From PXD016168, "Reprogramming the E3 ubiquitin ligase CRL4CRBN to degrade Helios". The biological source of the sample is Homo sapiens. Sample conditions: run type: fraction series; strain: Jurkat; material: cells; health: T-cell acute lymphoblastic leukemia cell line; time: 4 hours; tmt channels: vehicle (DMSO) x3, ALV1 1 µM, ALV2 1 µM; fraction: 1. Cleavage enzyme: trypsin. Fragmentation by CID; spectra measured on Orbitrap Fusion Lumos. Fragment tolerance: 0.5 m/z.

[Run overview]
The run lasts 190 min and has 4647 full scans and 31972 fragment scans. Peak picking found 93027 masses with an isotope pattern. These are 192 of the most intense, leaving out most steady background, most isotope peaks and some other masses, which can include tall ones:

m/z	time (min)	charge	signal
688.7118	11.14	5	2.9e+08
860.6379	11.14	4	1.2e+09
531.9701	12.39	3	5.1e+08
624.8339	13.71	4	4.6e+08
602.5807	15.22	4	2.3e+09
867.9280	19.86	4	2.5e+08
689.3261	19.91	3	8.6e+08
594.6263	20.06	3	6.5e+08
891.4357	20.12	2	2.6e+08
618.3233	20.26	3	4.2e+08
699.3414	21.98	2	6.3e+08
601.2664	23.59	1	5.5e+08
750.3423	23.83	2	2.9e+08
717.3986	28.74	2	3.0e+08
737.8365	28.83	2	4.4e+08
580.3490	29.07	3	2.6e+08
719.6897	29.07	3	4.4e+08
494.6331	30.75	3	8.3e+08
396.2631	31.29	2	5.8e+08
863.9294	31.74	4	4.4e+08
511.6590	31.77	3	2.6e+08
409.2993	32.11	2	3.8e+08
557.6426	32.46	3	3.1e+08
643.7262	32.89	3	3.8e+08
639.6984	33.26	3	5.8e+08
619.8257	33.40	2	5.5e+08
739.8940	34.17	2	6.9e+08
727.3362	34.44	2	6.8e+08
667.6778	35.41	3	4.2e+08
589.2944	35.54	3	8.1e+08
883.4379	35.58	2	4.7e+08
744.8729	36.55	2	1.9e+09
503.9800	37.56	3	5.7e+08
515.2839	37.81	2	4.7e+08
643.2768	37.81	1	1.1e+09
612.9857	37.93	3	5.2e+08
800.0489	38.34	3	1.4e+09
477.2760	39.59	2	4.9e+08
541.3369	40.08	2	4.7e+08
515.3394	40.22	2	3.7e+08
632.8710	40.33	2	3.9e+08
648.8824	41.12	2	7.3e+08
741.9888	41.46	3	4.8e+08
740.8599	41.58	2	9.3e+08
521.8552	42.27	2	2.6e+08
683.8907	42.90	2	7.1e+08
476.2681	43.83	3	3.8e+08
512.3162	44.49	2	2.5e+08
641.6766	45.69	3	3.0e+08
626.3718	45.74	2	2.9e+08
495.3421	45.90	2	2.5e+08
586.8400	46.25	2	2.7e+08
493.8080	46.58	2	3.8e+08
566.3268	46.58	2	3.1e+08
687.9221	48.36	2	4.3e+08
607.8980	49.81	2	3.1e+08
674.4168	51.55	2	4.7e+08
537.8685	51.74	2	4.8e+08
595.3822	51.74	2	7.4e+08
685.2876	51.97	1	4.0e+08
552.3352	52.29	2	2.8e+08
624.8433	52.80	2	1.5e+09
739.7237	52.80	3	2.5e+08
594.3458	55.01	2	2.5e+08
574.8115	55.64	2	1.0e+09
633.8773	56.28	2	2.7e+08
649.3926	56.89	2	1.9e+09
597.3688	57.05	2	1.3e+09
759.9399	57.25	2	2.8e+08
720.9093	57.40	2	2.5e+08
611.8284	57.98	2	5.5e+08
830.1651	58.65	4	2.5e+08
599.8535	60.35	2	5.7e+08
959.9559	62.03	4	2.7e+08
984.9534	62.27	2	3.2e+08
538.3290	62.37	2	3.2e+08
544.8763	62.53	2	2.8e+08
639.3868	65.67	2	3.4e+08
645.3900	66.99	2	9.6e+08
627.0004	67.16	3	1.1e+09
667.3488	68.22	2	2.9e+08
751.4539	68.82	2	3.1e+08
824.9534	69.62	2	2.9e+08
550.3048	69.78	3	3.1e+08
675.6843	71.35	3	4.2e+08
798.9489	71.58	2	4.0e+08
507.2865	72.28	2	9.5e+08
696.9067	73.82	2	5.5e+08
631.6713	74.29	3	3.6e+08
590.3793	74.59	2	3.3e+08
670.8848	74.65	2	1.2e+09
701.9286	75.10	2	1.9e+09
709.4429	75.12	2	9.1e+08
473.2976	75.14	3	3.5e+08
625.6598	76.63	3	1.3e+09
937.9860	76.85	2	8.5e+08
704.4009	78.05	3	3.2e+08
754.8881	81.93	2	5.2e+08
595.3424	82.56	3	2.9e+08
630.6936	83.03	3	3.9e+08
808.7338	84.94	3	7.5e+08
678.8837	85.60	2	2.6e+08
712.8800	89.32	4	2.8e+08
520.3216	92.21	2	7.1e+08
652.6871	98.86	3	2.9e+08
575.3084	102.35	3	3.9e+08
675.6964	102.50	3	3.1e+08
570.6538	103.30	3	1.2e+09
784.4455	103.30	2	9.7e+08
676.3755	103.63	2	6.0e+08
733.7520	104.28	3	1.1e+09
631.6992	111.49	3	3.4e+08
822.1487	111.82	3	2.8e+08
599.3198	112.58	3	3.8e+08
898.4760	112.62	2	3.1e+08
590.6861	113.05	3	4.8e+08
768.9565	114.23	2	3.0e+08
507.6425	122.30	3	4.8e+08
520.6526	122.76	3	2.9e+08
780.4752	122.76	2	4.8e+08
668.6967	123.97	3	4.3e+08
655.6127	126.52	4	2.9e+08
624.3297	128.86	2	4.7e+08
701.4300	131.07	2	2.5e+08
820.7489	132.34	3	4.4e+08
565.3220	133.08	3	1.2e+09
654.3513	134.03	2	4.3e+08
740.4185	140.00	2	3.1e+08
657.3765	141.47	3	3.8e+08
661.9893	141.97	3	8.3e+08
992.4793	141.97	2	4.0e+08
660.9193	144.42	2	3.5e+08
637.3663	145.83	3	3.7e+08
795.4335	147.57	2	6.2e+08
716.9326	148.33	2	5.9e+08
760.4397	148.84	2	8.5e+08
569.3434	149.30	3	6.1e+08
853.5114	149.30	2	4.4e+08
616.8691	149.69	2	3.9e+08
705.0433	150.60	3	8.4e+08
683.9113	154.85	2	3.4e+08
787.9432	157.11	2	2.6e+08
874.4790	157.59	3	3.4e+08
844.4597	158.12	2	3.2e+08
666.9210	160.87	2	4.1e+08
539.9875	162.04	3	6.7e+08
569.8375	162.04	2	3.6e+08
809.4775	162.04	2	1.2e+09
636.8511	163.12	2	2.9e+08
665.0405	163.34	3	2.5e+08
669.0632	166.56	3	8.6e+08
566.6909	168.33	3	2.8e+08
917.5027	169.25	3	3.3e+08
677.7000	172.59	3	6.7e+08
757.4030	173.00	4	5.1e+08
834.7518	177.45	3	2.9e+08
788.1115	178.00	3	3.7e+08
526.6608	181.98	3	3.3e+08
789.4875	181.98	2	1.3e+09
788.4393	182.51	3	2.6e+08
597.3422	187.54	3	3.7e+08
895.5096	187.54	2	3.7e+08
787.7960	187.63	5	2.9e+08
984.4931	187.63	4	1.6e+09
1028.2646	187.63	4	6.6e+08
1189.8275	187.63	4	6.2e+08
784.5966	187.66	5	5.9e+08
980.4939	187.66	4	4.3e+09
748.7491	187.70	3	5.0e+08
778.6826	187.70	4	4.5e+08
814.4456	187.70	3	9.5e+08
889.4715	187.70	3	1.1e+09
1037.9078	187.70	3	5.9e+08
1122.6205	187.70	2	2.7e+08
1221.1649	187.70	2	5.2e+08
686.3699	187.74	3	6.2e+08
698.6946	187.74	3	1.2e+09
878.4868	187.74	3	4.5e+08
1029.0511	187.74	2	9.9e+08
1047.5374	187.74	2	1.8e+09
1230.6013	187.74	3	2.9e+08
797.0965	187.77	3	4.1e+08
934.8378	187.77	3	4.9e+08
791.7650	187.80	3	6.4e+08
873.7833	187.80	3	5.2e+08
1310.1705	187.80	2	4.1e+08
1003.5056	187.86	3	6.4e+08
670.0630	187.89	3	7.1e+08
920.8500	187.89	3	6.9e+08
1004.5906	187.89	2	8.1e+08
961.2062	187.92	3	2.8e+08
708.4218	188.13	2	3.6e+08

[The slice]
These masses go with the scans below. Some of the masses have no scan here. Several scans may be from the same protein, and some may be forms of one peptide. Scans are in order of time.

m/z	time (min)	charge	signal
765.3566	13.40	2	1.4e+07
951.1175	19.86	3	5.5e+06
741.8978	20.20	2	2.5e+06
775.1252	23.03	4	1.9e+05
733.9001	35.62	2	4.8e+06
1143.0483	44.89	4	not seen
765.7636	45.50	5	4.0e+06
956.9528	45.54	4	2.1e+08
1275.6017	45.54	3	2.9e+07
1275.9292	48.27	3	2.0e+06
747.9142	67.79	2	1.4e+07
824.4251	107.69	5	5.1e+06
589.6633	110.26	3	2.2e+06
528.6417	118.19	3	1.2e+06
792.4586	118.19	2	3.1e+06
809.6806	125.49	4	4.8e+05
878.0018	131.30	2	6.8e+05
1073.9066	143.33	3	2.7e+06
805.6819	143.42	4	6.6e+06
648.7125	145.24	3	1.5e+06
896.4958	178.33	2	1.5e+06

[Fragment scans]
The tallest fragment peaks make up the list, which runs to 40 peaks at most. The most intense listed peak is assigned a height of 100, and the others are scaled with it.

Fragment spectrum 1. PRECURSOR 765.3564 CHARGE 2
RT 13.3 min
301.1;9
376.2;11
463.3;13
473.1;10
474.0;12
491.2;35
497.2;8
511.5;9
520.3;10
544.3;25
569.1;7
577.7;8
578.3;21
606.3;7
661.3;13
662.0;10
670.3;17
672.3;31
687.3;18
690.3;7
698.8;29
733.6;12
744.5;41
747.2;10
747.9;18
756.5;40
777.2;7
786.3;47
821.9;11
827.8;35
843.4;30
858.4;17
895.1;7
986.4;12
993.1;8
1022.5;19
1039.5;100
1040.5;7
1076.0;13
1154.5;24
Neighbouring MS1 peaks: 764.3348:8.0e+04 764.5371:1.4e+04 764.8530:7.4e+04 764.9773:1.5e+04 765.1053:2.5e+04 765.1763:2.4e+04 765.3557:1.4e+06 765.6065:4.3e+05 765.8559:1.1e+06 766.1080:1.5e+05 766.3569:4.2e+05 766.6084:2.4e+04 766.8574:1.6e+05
Fragment matches: 376.2 = y4, 491.2 = y5, 687.3 = y7, 744.5 = y8, 858.4 = y9, 986.4 = y10, 544.3 = b3, 672.3 = b4, 786.3 = b5, 843.4 = b6, 1039.5 = b8, 1154.5 = b9, 301.1 = y3-H2O, 473.1 = y5-H2O, 670.3 = y7-NH3, 1022.5 = b8-NH3, 756.5 = p-H2O 2+, 1040.5 = b8 13C
Candidate sequences: {"[+229.1629]-NAEQNGPVDGQGD": 0.99}

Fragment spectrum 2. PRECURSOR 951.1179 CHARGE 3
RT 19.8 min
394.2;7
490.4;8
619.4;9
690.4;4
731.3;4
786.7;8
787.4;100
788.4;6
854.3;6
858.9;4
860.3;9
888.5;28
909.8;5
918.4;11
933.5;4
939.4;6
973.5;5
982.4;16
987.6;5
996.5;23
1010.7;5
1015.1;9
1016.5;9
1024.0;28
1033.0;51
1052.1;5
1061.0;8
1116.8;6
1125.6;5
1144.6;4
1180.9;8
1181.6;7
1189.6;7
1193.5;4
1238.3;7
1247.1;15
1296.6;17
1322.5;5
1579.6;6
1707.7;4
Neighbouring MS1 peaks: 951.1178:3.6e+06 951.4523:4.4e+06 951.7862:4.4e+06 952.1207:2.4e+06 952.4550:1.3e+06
Fragment matches: 490.4 = y2, 619.4 = y3, 690.4 = y4, 787.4 = y5, 394.2 = y5 2+, 888.5 = y6, 1016.5 = y7, 1144.6 = y8, 996.5 = y15 2+, 1061.0 = y16 2+, 1125.6 = y17 2+, 1189.6 = y18 2+, 1247.1 = y19 2+, 1296.6 = y20 2+, 731.3 = b6, 860.3 = b7, 1193.5 = b10, 1322.5 = b11, 1579.6 = b13, 1707.7 = b14, 854.3 = b14 2+, 918.4 = b15 2+, 982.4 = b16 2+, 1033.0 = b17 2+, 1181.6 = b20 2+, 987.6 = y15-H2O 2+, 1052.1 = y16-H2O 2+, 973.5 = b16-H2O 2+, 1024.0 = b17-H2O 2+, 788.4 = y5 13C
Candidate sequences: {"MQVDQEEPHVEEQQQQTPAENK[+229.1629]": 0.99}

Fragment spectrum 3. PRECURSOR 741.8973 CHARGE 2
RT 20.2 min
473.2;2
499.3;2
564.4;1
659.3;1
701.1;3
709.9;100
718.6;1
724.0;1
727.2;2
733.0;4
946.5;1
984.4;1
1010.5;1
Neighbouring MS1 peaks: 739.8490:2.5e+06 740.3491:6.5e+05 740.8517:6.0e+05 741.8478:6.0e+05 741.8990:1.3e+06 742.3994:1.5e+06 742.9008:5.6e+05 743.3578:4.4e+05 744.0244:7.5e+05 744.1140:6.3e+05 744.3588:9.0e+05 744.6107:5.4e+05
Fragment matches: 564.4 = y3, 733.0 = p-H2O 2+
Candidate sequences: {"[+229.1629]-NEGEM[+15.9949]ITSK[+229.1629]": 0.90}

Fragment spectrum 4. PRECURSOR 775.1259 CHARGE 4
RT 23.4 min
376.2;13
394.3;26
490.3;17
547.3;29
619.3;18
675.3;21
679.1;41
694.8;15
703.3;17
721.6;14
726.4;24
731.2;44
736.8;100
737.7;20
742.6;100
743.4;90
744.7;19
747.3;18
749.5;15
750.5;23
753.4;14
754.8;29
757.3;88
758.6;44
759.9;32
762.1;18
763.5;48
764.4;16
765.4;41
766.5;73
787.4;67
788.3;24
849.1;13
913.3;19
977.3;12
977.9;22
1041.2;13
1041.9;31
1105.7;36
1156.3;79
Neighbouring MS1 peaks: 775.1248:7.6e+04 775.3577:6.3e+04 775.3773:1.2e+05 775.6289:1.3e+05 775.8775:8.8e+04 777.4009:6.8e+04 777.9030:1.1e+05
Fragment matches: 376.2 = y1, 490.3 = y2, 619.3 = y3, 787.4 = y5, 394.3 = y5 2+, 765.4 = y11 2+, 913.3 = b13 2+, 977.9 = b14 2+, 1041.9 = b15 2+, 1105.7 = b16 2+, 1156.3 = b17 2+, 788.3 = y5 13C
Candidate sequences: {"[+229.1629]-M[+15.9949]QVDQ[+0.9840]EEPHVEEQQQQTPAENK[+229.1629]": 0.25, "[+229.1629]-M[+15.9949]Q[+0.9840]VDQEEPHVEEQQQQTPAENK[+229.1629]": 0.20, "[+229.1629]-M[+15.9949]QVDQEEPHVEEQ[+0.9840]QQQTPAENK[+229.1629]": 0.20, "[+229.1629]-M[+15.9949]QVDQEEPHVEEQQ[+0.9840]QQTPAENK[+229.1629]": 0.10}
The fragments leave the site open.

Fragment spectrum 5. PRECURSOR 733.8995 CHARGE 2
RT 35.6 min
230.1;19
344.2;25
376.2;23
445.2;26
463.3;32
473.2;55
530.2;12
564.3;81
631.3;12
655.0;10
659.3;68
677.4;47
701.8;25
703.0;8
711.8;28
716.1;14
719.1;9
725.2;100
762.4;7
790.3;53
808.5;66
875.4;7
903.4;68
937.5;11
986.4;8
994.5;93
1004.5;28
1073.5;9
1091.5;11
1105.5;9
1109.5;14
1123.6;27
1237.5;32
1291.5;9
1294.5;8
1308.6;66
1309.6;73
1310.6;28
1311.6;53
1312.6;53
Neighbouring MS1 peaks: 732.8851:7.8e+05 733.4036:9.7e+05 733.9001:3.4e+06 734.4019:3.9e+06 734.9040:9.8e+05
Fragment matches: 376.2 = y1, 463.3 = y2, 564.3 = y3, 677.4 = y4, 808.5 = y5, 937.5 = y6, 994.5 = y7, 1123.6 = y8, 344.2 = b1, 473.2 = b2, 530.2 = b3, 659.3 = b4, 790.3 = b5, 903.4 = b6, 1004.5 = b7, 1091.5 = b8, 1105.5 = y8-H2O, 986.4 = b7-H2O, 1073.5 = b8-H2O, 445.2 = a2, 631.3 = a4, 762.4 = a5, 875.4 = a6, 725.2 = p-H2O 2+
Candidate sequences: {"[+229.1629]-NEGEMITSK[+229.1629]": 0.99}

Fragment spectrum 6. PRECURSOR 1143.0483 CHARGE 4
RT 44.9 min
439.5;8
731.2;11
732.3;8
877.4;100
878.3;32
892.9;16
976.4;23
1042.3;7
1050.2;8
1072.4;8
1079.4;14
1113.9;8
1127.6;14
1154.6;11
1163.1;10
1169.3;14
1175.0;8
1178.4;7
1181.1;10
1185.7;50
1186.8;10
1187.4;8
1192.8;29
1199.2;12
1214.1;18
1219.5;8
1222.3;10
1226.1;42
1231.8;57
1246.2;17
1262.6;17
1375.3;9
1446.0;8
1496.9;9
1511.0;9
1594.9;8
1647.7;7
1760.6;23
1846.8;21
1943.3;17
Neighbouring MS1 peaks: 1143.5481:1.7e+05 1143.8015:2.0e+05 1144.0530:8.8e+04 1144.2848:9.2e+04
Fragment matches: 877.4 = y6, 439.5 = y6 2+, 976.4 = y7, 892.9 = b12 2+, 1042.3 = b15 2+, 1185.7 = b18 2+, 1262.6 = b20 2+, 1375.3 = b22 2+, 1446.0 = b24 2+, 1511.0 = b25 2+, 1846.8 = b32 2+, 878.3 = y6 13C
Candidate sequences: {"[+229.1629]-EEQK[+229.1629]NAEQN[+0.9840]GPVDGQGDNPGPQAAEQGTDTAVPSDSDK[+229.1629]": 0.40, "[+229.1629]-EEQK[+229.1629]N[+0.9840]AEQNGPVDGQGDNPGPQAAEQGTDTAVPSDSDK[+229.1629]": 0.05, "[+229.1629]-EEQK[+229.1629]NAEQNGPVDGQGDN[+0.9840]PGPQAAEQGTDTAVPSDSDK[+229.1629]": 0.05}
The fragments leave the site open.

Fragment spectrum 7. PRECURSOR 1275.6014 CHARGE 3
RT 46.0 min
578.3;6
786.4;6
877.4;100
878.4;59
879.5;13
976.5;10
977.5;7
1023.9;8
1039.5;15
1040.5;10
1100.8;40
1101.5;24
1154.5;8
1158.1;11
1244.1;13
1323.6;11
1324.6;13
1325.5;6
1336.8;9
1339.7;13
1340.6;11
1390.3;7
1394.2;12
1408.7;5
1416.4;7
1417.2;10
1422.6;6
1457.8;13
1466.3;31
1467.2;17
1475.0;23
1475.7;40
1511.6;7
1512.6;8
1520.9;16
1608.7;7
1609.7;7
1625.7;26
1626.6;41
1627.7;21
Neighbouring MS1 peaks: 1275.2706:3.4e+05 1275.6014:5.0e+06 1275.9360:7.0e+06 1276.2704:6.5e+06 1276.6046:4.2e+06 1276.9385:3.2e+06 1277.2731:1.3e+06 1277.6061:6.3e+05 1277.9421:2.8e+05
Compared with scan 1, the neutral mass is about 2295.08 Da heavier. Shared peaks include scan 1's b5, b8 and b9.
Fragment matches: 578.3 = y3, 877.4 = y6, 976.5 = y7, 1023.9 = y18 2+, 1100.8 = y20 2+, 786.4 = b5, 1039.5 = b8, 1154.5 = b9, 1339.7 = b11, 1511.6 = b13, 1625.7 = b14, 1475.0 = b28 2+, 1608.7 = b14-NH3, 878.4 = y6 13C, 977.5 = y7 13C, 1040.5 = b8 13C, 1340.6 = b11 13C, 1512.6 = b13 13C, 1609.7 = b14-NH3 13C
Candidate sequences: {"[+229.1629]-NAEQNGPVDGQGDNPGPQAAEQGTDTAVPSDSDK[+229.1629]": 0.90}

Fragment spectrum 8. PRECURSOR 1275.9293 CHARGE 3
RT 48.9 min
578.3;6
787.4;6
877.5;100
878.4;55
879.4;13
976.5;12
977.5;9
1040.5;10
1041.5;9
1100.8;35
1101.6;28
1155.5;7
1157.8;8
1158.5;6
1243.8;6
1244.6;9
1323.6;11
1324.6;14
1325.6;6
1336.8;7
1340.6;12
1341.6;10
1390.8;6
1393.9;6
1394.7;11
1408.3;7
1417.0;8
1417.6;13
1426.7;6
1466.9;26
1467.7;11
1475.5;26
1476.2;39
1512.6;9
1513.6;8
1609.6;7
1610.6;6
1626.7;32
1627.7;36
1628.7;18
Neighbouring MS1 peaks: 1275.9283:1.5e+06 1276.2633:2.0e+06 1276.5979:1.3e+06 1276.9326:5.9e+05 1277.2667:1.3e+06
Relative to scan 7, this peptide measures about 0.98 Da heavier. Shared peaks include that scan's y3, y6, y7 and y20 2+.
Fragment matches: 578.3 = y3, 877.5 = y6, 976.5 = y7, 1100.8 = y20 2+, 1157.8 = y21 2+, 1243.8 = y23 2+, 1393.9 = y26 2+, 787.4 = b5, 1040.5 = b8, 1155.5 = b9, 1340.6 = b11, 1512.6 = b13, 1626.7 = b14, 1475.5 = b28 2+, 1323.6 = b11-NH3, 1609.6 = b14-NH3, 878.4 = y6 13C, 977.5 = y7 13C, 1341.6 = b11 13C, 1513.6 = b13 13C, 1610.6 = b14-NH3 13C, 1627.7 = b14 13C
Candidate sequences: {"[+229.1629]-NAEQN[+0.9840]GPVDGQGDNPGPQAAEQGTDTAVPSDSDK[+229.1629]": 0.75, "[+229.1629]-N[+0.9840]AEQNGPVDGQGDNPGPQAAEQGTDTAVPSDSDK[+229.1629]": 0.10}
The fragments leave the site open.

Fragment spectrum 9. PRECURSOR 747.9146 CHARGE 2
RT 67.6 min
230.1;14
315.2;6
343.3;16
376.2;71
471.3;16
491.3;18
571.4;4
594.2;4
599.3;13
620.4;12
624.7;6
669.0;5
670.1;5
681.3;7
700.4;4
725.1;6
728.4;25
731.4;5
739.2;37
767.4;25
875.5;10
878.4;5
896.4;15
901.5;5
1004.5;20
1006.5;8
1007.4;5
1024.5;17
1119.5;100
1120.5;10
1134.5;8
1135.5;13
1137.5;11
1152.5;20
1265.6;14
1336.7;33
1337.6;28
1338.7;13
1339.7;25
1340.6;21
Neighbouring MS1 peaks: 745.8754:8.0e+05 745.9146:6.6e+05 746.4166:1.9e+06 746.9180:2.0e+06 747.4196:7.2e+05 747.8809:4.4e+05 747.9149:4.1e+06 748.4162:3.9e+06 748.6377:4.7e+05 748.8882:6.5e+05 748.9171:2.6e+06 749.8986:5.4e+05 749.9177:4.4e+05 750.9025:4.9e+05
Fragment matches: 376.2 = y1, 491.3 = y2, 620.4 = y3, 767.4 = y4, 896.4 = y5, 1024.5 = y6, 1152.5 = y7, 343.3 = b1, 471.3 = b2, 599.3 = b3, 728.4 = b4, 875.5 = b5, 1004.5 = b6, 1119.5 = b7, 878.4 = y5-H2O, 1006.5 = y6-H2O, 1134.5 = y7-H2O, 1135.5 = y7-NH3, 315.2 = a1, 571.4 = a3, 700.4 = a4, 739.2 = p-H2O 2+, 1120.5 = b7 13C
Candidate sequences: {"[+229.1629]-LQQEFEDK[+229.1629]": 0.99}

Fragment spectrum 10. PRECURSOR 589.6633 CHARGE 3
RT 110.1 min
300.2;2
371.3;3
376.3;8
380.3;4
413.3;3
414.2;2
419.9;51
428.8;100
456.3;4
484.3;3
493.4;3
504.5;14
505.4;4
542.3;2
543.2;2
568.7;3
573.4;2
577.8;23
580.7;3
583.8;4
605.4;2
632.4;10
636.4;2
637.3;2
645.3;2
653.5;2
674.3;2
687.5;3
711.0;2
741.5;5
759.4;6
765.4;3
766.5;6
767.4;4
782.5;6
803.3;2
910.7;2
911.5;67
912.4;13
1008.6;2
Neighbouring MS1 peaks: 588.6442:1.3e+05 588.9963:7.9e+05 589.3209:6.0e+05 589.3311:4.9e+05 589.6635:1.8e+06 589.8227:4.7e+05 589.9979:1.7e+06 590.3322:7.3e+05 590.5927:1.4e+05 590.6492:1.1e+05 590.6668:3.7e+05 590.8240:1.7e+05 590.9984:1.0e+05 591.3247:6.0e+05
Fragment matches: 376.3 = y1, 605.4 = y3, 759.4 = y5, 380.3 = y5 2+, 428.8 = y6 2+, 493.4 = y7 2+, 653.5 = b3, 782.5 = b4, 911.5 = b5, 456.3 = b5 2+, 1008.6 = b6, 632.4 = b9 2+, 741.5 = y5-H2O, 419.9 = y6-H2O 2+, 504.5 = y2 or b6 2+, 912.4 = b5 13C
Candidate sequences: {"[+229.1629]-FYLEEPPGTQK[+229.1629]": 0.99}

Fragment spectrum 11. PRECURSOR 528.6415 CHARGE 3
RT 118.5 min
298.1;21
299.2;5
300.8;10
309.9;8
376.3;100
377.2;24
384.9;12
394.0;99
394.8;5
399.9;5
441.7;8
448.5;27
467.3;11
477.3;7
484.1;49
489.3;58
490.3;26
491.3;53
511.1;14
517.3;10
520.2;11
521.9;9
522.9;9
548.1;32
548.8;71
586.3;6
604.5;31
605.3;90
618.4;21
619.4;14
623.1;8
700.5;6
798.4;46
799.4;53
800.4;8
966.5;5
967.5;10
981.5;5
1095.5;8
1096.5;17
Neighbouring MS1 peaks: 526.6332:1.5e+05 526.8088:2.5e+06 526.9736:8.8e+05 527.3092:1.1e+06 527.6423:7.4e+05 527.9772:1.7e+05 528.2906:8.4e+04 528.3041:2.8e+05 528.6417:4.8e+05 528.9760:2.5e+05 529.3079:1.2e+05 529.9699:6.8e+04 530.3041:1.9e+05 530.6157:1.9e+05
Fragment matches: 376.3 = y1, 489.3 = y2, 618.4 = y3, 309.9 = y3 2+, 394.0 = y5 2+, 798.4 = b4, 399.9 = b4 2+, 448.5 = b5 2+, 966.5 = b6, 484.1 = b6 2+, 1095.5 = b7, 548.8 = b7 2+, 384.9 = y5-H2O 2+, 377.2 = y1 13C
Candidate sequences: {"[+229.1629]-LYYEPAELK[+229.1629]": 0.99}

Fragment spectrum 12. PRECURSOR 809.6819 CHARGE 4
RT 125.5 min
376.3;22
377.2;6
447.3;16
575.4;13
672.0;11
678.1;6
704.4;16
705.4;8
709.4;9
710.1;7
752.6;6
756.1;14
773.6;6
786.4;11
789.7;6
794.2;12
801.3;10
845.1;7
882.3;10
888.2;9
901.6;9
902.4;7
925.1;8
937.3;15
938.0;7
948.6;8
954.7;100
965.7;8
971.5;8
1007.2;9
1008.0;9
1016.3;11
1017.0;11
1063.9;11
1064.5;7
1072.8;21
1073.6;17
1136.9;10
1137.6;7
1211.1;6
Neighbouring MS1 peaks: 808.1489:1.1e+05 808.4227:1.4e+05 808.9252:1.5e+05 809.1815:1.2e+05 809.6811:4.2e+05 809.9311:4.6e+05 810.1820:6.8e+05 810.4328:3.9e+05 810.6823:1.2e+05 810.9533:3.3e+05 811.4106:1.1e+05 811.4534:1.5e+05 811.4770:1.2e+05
Fragment matches: 376.3 = y1, 447.3 = y2, 575.4 = y3, 704.4 = y4, 937.3 = b12 2+, 965.7 = b13 2+, 1072.8 = b15 2+, 1136.9 = b16 2+, 1007.2 = b14-H2O 2+, 901.6 = b11 2+ or a4, 1016.3 = b14 2+ or y16-H2O 2+, 377.2 = y1 13C, 705.4 = y4 13C
Candidate sequences: {"[+229.1629]-VK[+229.1629]DQEEELDEQAGTIQM[+15.9949]LEQAK[+229.1629]": 0.99}

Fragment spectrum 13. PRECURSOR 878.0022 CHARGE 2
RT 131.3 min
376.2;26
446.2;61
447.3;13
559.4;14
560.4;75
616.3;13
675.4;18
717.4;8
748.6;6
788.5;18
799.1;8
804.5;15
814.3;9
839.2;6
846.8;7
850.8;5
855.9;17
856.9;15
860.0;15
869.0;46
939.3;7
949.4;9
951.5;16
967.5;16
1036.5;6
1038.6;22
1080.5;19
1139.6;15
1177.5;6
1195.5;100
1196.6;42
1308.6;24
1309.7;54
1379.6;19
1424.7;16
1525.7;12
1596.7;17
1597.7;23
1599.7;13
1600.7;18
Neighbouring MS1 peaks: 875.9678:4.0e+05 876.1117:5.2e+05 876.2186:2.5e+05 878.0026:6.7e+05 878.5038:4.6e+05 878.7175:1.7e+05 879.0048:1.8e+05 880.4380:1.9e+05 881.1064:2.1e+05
Fragment matches: 376.2 = y1, 447.3 = y2, 560.4 = y3, 675.4 = y4, 788.5 = y5, 951.5 = y6, 1038.6 = y7, 1139.6 = y8, 1196.6 = y9, 1309.7 = y10, 1424.7 = y11, 446.2 = b2, 559.4 = b3, 616.3 = b4, 717.4 = b5, 804.5 = b6, 967.5 = b7, 1080.5 = b8, 1195.5 = b9, 1308.6 = b10, 1379.6 = b11, 949.4 = b7-H2O, 1177.5 = b9-H2O, 869.0 = p-H2O 2+
Candidate sequences: {"[+229.1629]-TDLGTSYLDIAK[+229.1629]": 0.99}

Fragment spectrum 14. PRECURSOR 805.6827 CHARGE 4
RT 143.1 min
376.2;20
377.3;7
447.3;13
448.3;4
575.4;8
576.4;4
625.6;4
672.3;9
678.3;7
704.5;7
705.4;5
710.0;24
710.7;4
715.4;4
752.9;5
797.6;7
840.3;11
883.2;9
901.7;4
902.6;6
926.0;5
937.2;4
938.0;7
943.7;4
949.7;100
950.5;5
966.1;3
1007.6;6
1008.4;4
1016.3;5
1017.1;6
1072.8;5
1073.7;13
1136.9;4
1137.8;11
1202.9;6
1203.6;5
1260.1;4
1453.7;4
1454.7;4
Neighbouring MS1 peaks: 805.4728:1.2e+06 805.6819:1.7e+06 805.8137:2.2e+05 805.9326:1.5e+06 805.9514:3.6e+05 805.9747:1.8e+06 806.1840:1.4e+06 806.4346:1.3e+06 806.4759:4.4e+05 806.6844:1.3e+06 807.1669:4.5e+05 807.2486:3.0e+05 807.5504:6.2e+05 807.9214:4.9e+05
Against scan 12, the neutral mass is about 16.00 Da lighter. Shared peaks include scan 12's b12 2+, y1, y2, y3 and y4.
Fragment matches: 376.2 = y1, 447.3 = y2, 575.4 = y3, 704.5 = y4, 710.0 = y11 2+, 1017.1 = y16 2+, 715.4 = b8 2+, 937.2 = b12 2+, 1016.3 = b14 2+, 943.7 = y15-H2O 2+, 377.3 = y1 13C, 448.3 = y2 13C
Candidate sequences: {"[+229.1629]-VK[+229.1629]DQEEELDEQAGTIQMLEQAK[+229.1629]": 0.99}

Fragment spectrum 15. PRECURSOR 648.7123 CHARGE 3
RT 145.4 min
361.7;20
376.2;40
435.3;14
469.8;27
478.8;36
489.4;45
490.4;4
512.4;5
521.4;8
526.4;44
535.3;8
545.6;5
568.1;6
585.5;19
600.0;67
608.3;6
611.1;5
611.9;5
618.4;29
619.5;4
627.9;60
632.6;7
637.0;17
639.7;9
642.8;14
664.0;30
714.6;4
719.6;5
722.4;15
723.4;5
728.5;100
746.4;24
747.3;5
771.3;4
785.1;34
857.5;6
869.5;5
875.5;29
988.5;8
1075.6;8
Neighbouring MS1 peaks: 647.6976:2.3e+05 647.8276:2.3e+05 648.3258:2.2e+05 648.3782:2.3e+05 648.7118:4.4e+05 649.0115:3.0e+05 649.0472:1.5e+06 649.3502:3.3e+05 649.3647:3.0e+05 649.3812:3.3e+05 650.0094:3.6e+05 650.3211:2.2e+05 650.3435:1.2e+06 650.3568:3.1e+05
Fragment matches: 376.2 = y1, 489.4 = y2, 618.4 = y3, 746.4 = y4, 875.5 = y5, 988.5 = y6, 1075.6 = y7, 585.5 = b3, 722.4 = b4, 361.7 = b4 2+, 869.5 = b5, 435.3 = b5 2+, 478.8 = b6 2+, 535.3 = b7 2+, 600.0 = b8 2+, 664.0 = b9 2+, 728.5 = b10 2+, 785.1 = b11 2+, 857.5 = y5-H2O, 469.8 = b6-H2O 2+, 526.4 = b7-H2O 2+, 642.8 = p-H2O 3+, 490.4 = y2 13C, 619.5 = y3 13C, 723.4 = b4 13C, 747.3 = y4 13C
Candidate sequences: {"[+229.1629]-ELLHFSIEQEIK[+229.1629]": 0.99}

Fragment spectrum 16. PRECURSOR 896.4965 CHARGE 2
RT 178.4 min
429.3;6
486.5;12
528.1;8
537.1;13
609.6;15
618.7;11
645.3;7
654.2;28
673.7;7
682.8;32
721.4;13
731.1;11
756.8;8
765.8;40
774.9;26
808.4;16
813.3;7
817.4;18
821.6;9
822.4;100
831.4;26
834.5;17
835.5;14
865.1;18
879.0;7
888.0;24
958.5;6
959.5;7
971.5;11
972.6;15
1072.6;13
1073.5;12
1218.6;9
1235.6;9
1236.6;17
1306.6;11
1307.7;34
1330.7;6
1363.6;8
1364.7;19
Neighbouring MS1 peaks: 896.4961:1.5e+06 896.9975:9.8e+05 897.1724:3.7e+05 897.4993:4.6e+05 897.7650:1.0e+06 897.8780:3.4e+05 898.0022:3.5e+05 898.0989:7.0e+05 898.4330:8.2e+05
Fragment matches: 429.3 = y4, 958.5 = y9, 721.4 = b5, 834.5 = b6, 971.5 = b7, 1072.6 = b8, 1235.6 = b9, 1306.6 = b10, 1363.6 = b11, 682.8 = b11 2+, 817.4 = b6-NH3, 486.5 = b7 2+ or y5
Candidate sequences: {"[+229.1629]-YGASLLHTYAGPSLL": 0.99}

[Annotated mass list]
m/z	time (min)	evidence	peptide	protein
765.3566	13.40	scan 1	[+229.1629]-NAEQNGPVDGQGD	HSPA4
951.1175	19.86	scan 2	MQVDQEEPHVEEQQQQTPAENK[+229.1629]	HSPA4
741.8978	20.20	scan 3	[+229.1629]-NEGEM[+15.9949]ITSK[+229.1629]	XRN1
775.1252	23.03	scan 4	[+229.1629]-M[+15.9949]QVDQ[+0.9840]EEPHVEEQQQQTPAENK[+229.1629] (only a guess)	HSPA4, if the peptide is right
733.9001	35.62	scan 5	[+229.1629]-NEGEMITSK[+229.1629]	XRN1
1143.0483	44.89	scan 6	[+229.1629]-EEQK[+229.1629]NAEQN[+0.9840]GPVDGQGDNPGPQAAEQGTDTAVPSDSDK[+229.1629] (only a guess)	HSPA4, if the peptide is right
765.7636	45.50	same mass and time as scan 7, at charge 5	[+229.1629]-NAEQNGPVDGQGDNPGPQAAEQGTDTAVPSDSDK[+229.1629]	HSPA4
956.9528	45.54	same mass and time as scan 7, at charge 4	[+229.1629]-NAEQNGPVDGQGDNPGPQAAEQGTDTAVPSDSDK[+229.1629]	HSPA4
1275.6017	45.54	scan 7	[+229.1629]-NAEQNGPVDGQGDNPGPQAAEQGTDTAVPSDSDK[+229.1629]	HSPA4
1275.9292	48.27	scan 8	[+229.1629]-NAEQN[+0.9840]GPVDGQGDNPGPQAAEQGTDTAVPSDSDK[+229.1629] (site uncertain)	HSPA4
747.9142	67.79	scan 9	[+229.1629]-LQQEFEDK[+229.1629]	MYO18A
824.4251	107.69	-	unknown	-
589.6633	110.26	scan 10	[+229.1629]-FYLEEPPGTQK[+229.1629]	XRN1
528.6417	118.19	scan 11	[+229.1629]-LYYEPAELK[+229.1629]	PHKA1
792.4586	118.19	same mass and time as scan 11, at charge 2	[+229.1629]-LYYEPAELK[+229.1629]	PHKA1
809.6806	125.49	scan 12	[+229.1629]-VK[+229.1629]DQEEELDEQAGTIQM[+15.9949]LEQAK[+229.1629]	MYO18A
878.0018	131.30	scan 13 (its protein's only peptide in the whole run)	[+229.1629]-TDLGTSYLDIAK[+229.1629]	INTS6L (rests on one peptide)
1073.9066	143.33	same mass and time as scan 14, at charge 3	[+229.1629]-VK[+229.1629]DQEEELDEQAGTIQMLEQAK[+229.1629]	MYO18A
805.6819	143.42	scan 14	[+229.1629]-VK[+229.1629]DQEEELDEQAGTIQMLEQAK[+229.1629]	MYO18A
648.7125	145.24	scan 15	[+229.1629]-ELLHFSIEQEIK[+229.1629]	UACA
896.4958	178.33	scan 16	[+229.1629]-YGASLLHTYAGPSLL	MYO18A

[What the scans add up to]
- Scans 1, 2, 7 and 8: 3 peptides of Heat shock 70 kDa protein 4 (HSPA4, P34932). These scans cover residues 522-543 and 799-832 of its 840 residues. Scans 4 and 6 may belong here too.
- Scans 3, 5 and 10: 2 peptides of 5'-3' exoribonuclease 1 (XRN1, Q8IZH2). These scans cover residues 405-413 and 737-747 of its 1706 residues.
- Scans 9, 12, 14 and 16: 3 peptides of Unconventional myosin-XVIIIa (MYO18A, Q92614). These scans cover residues 429-443, 1389-1396 and 1551-1572 of its 2054 residues.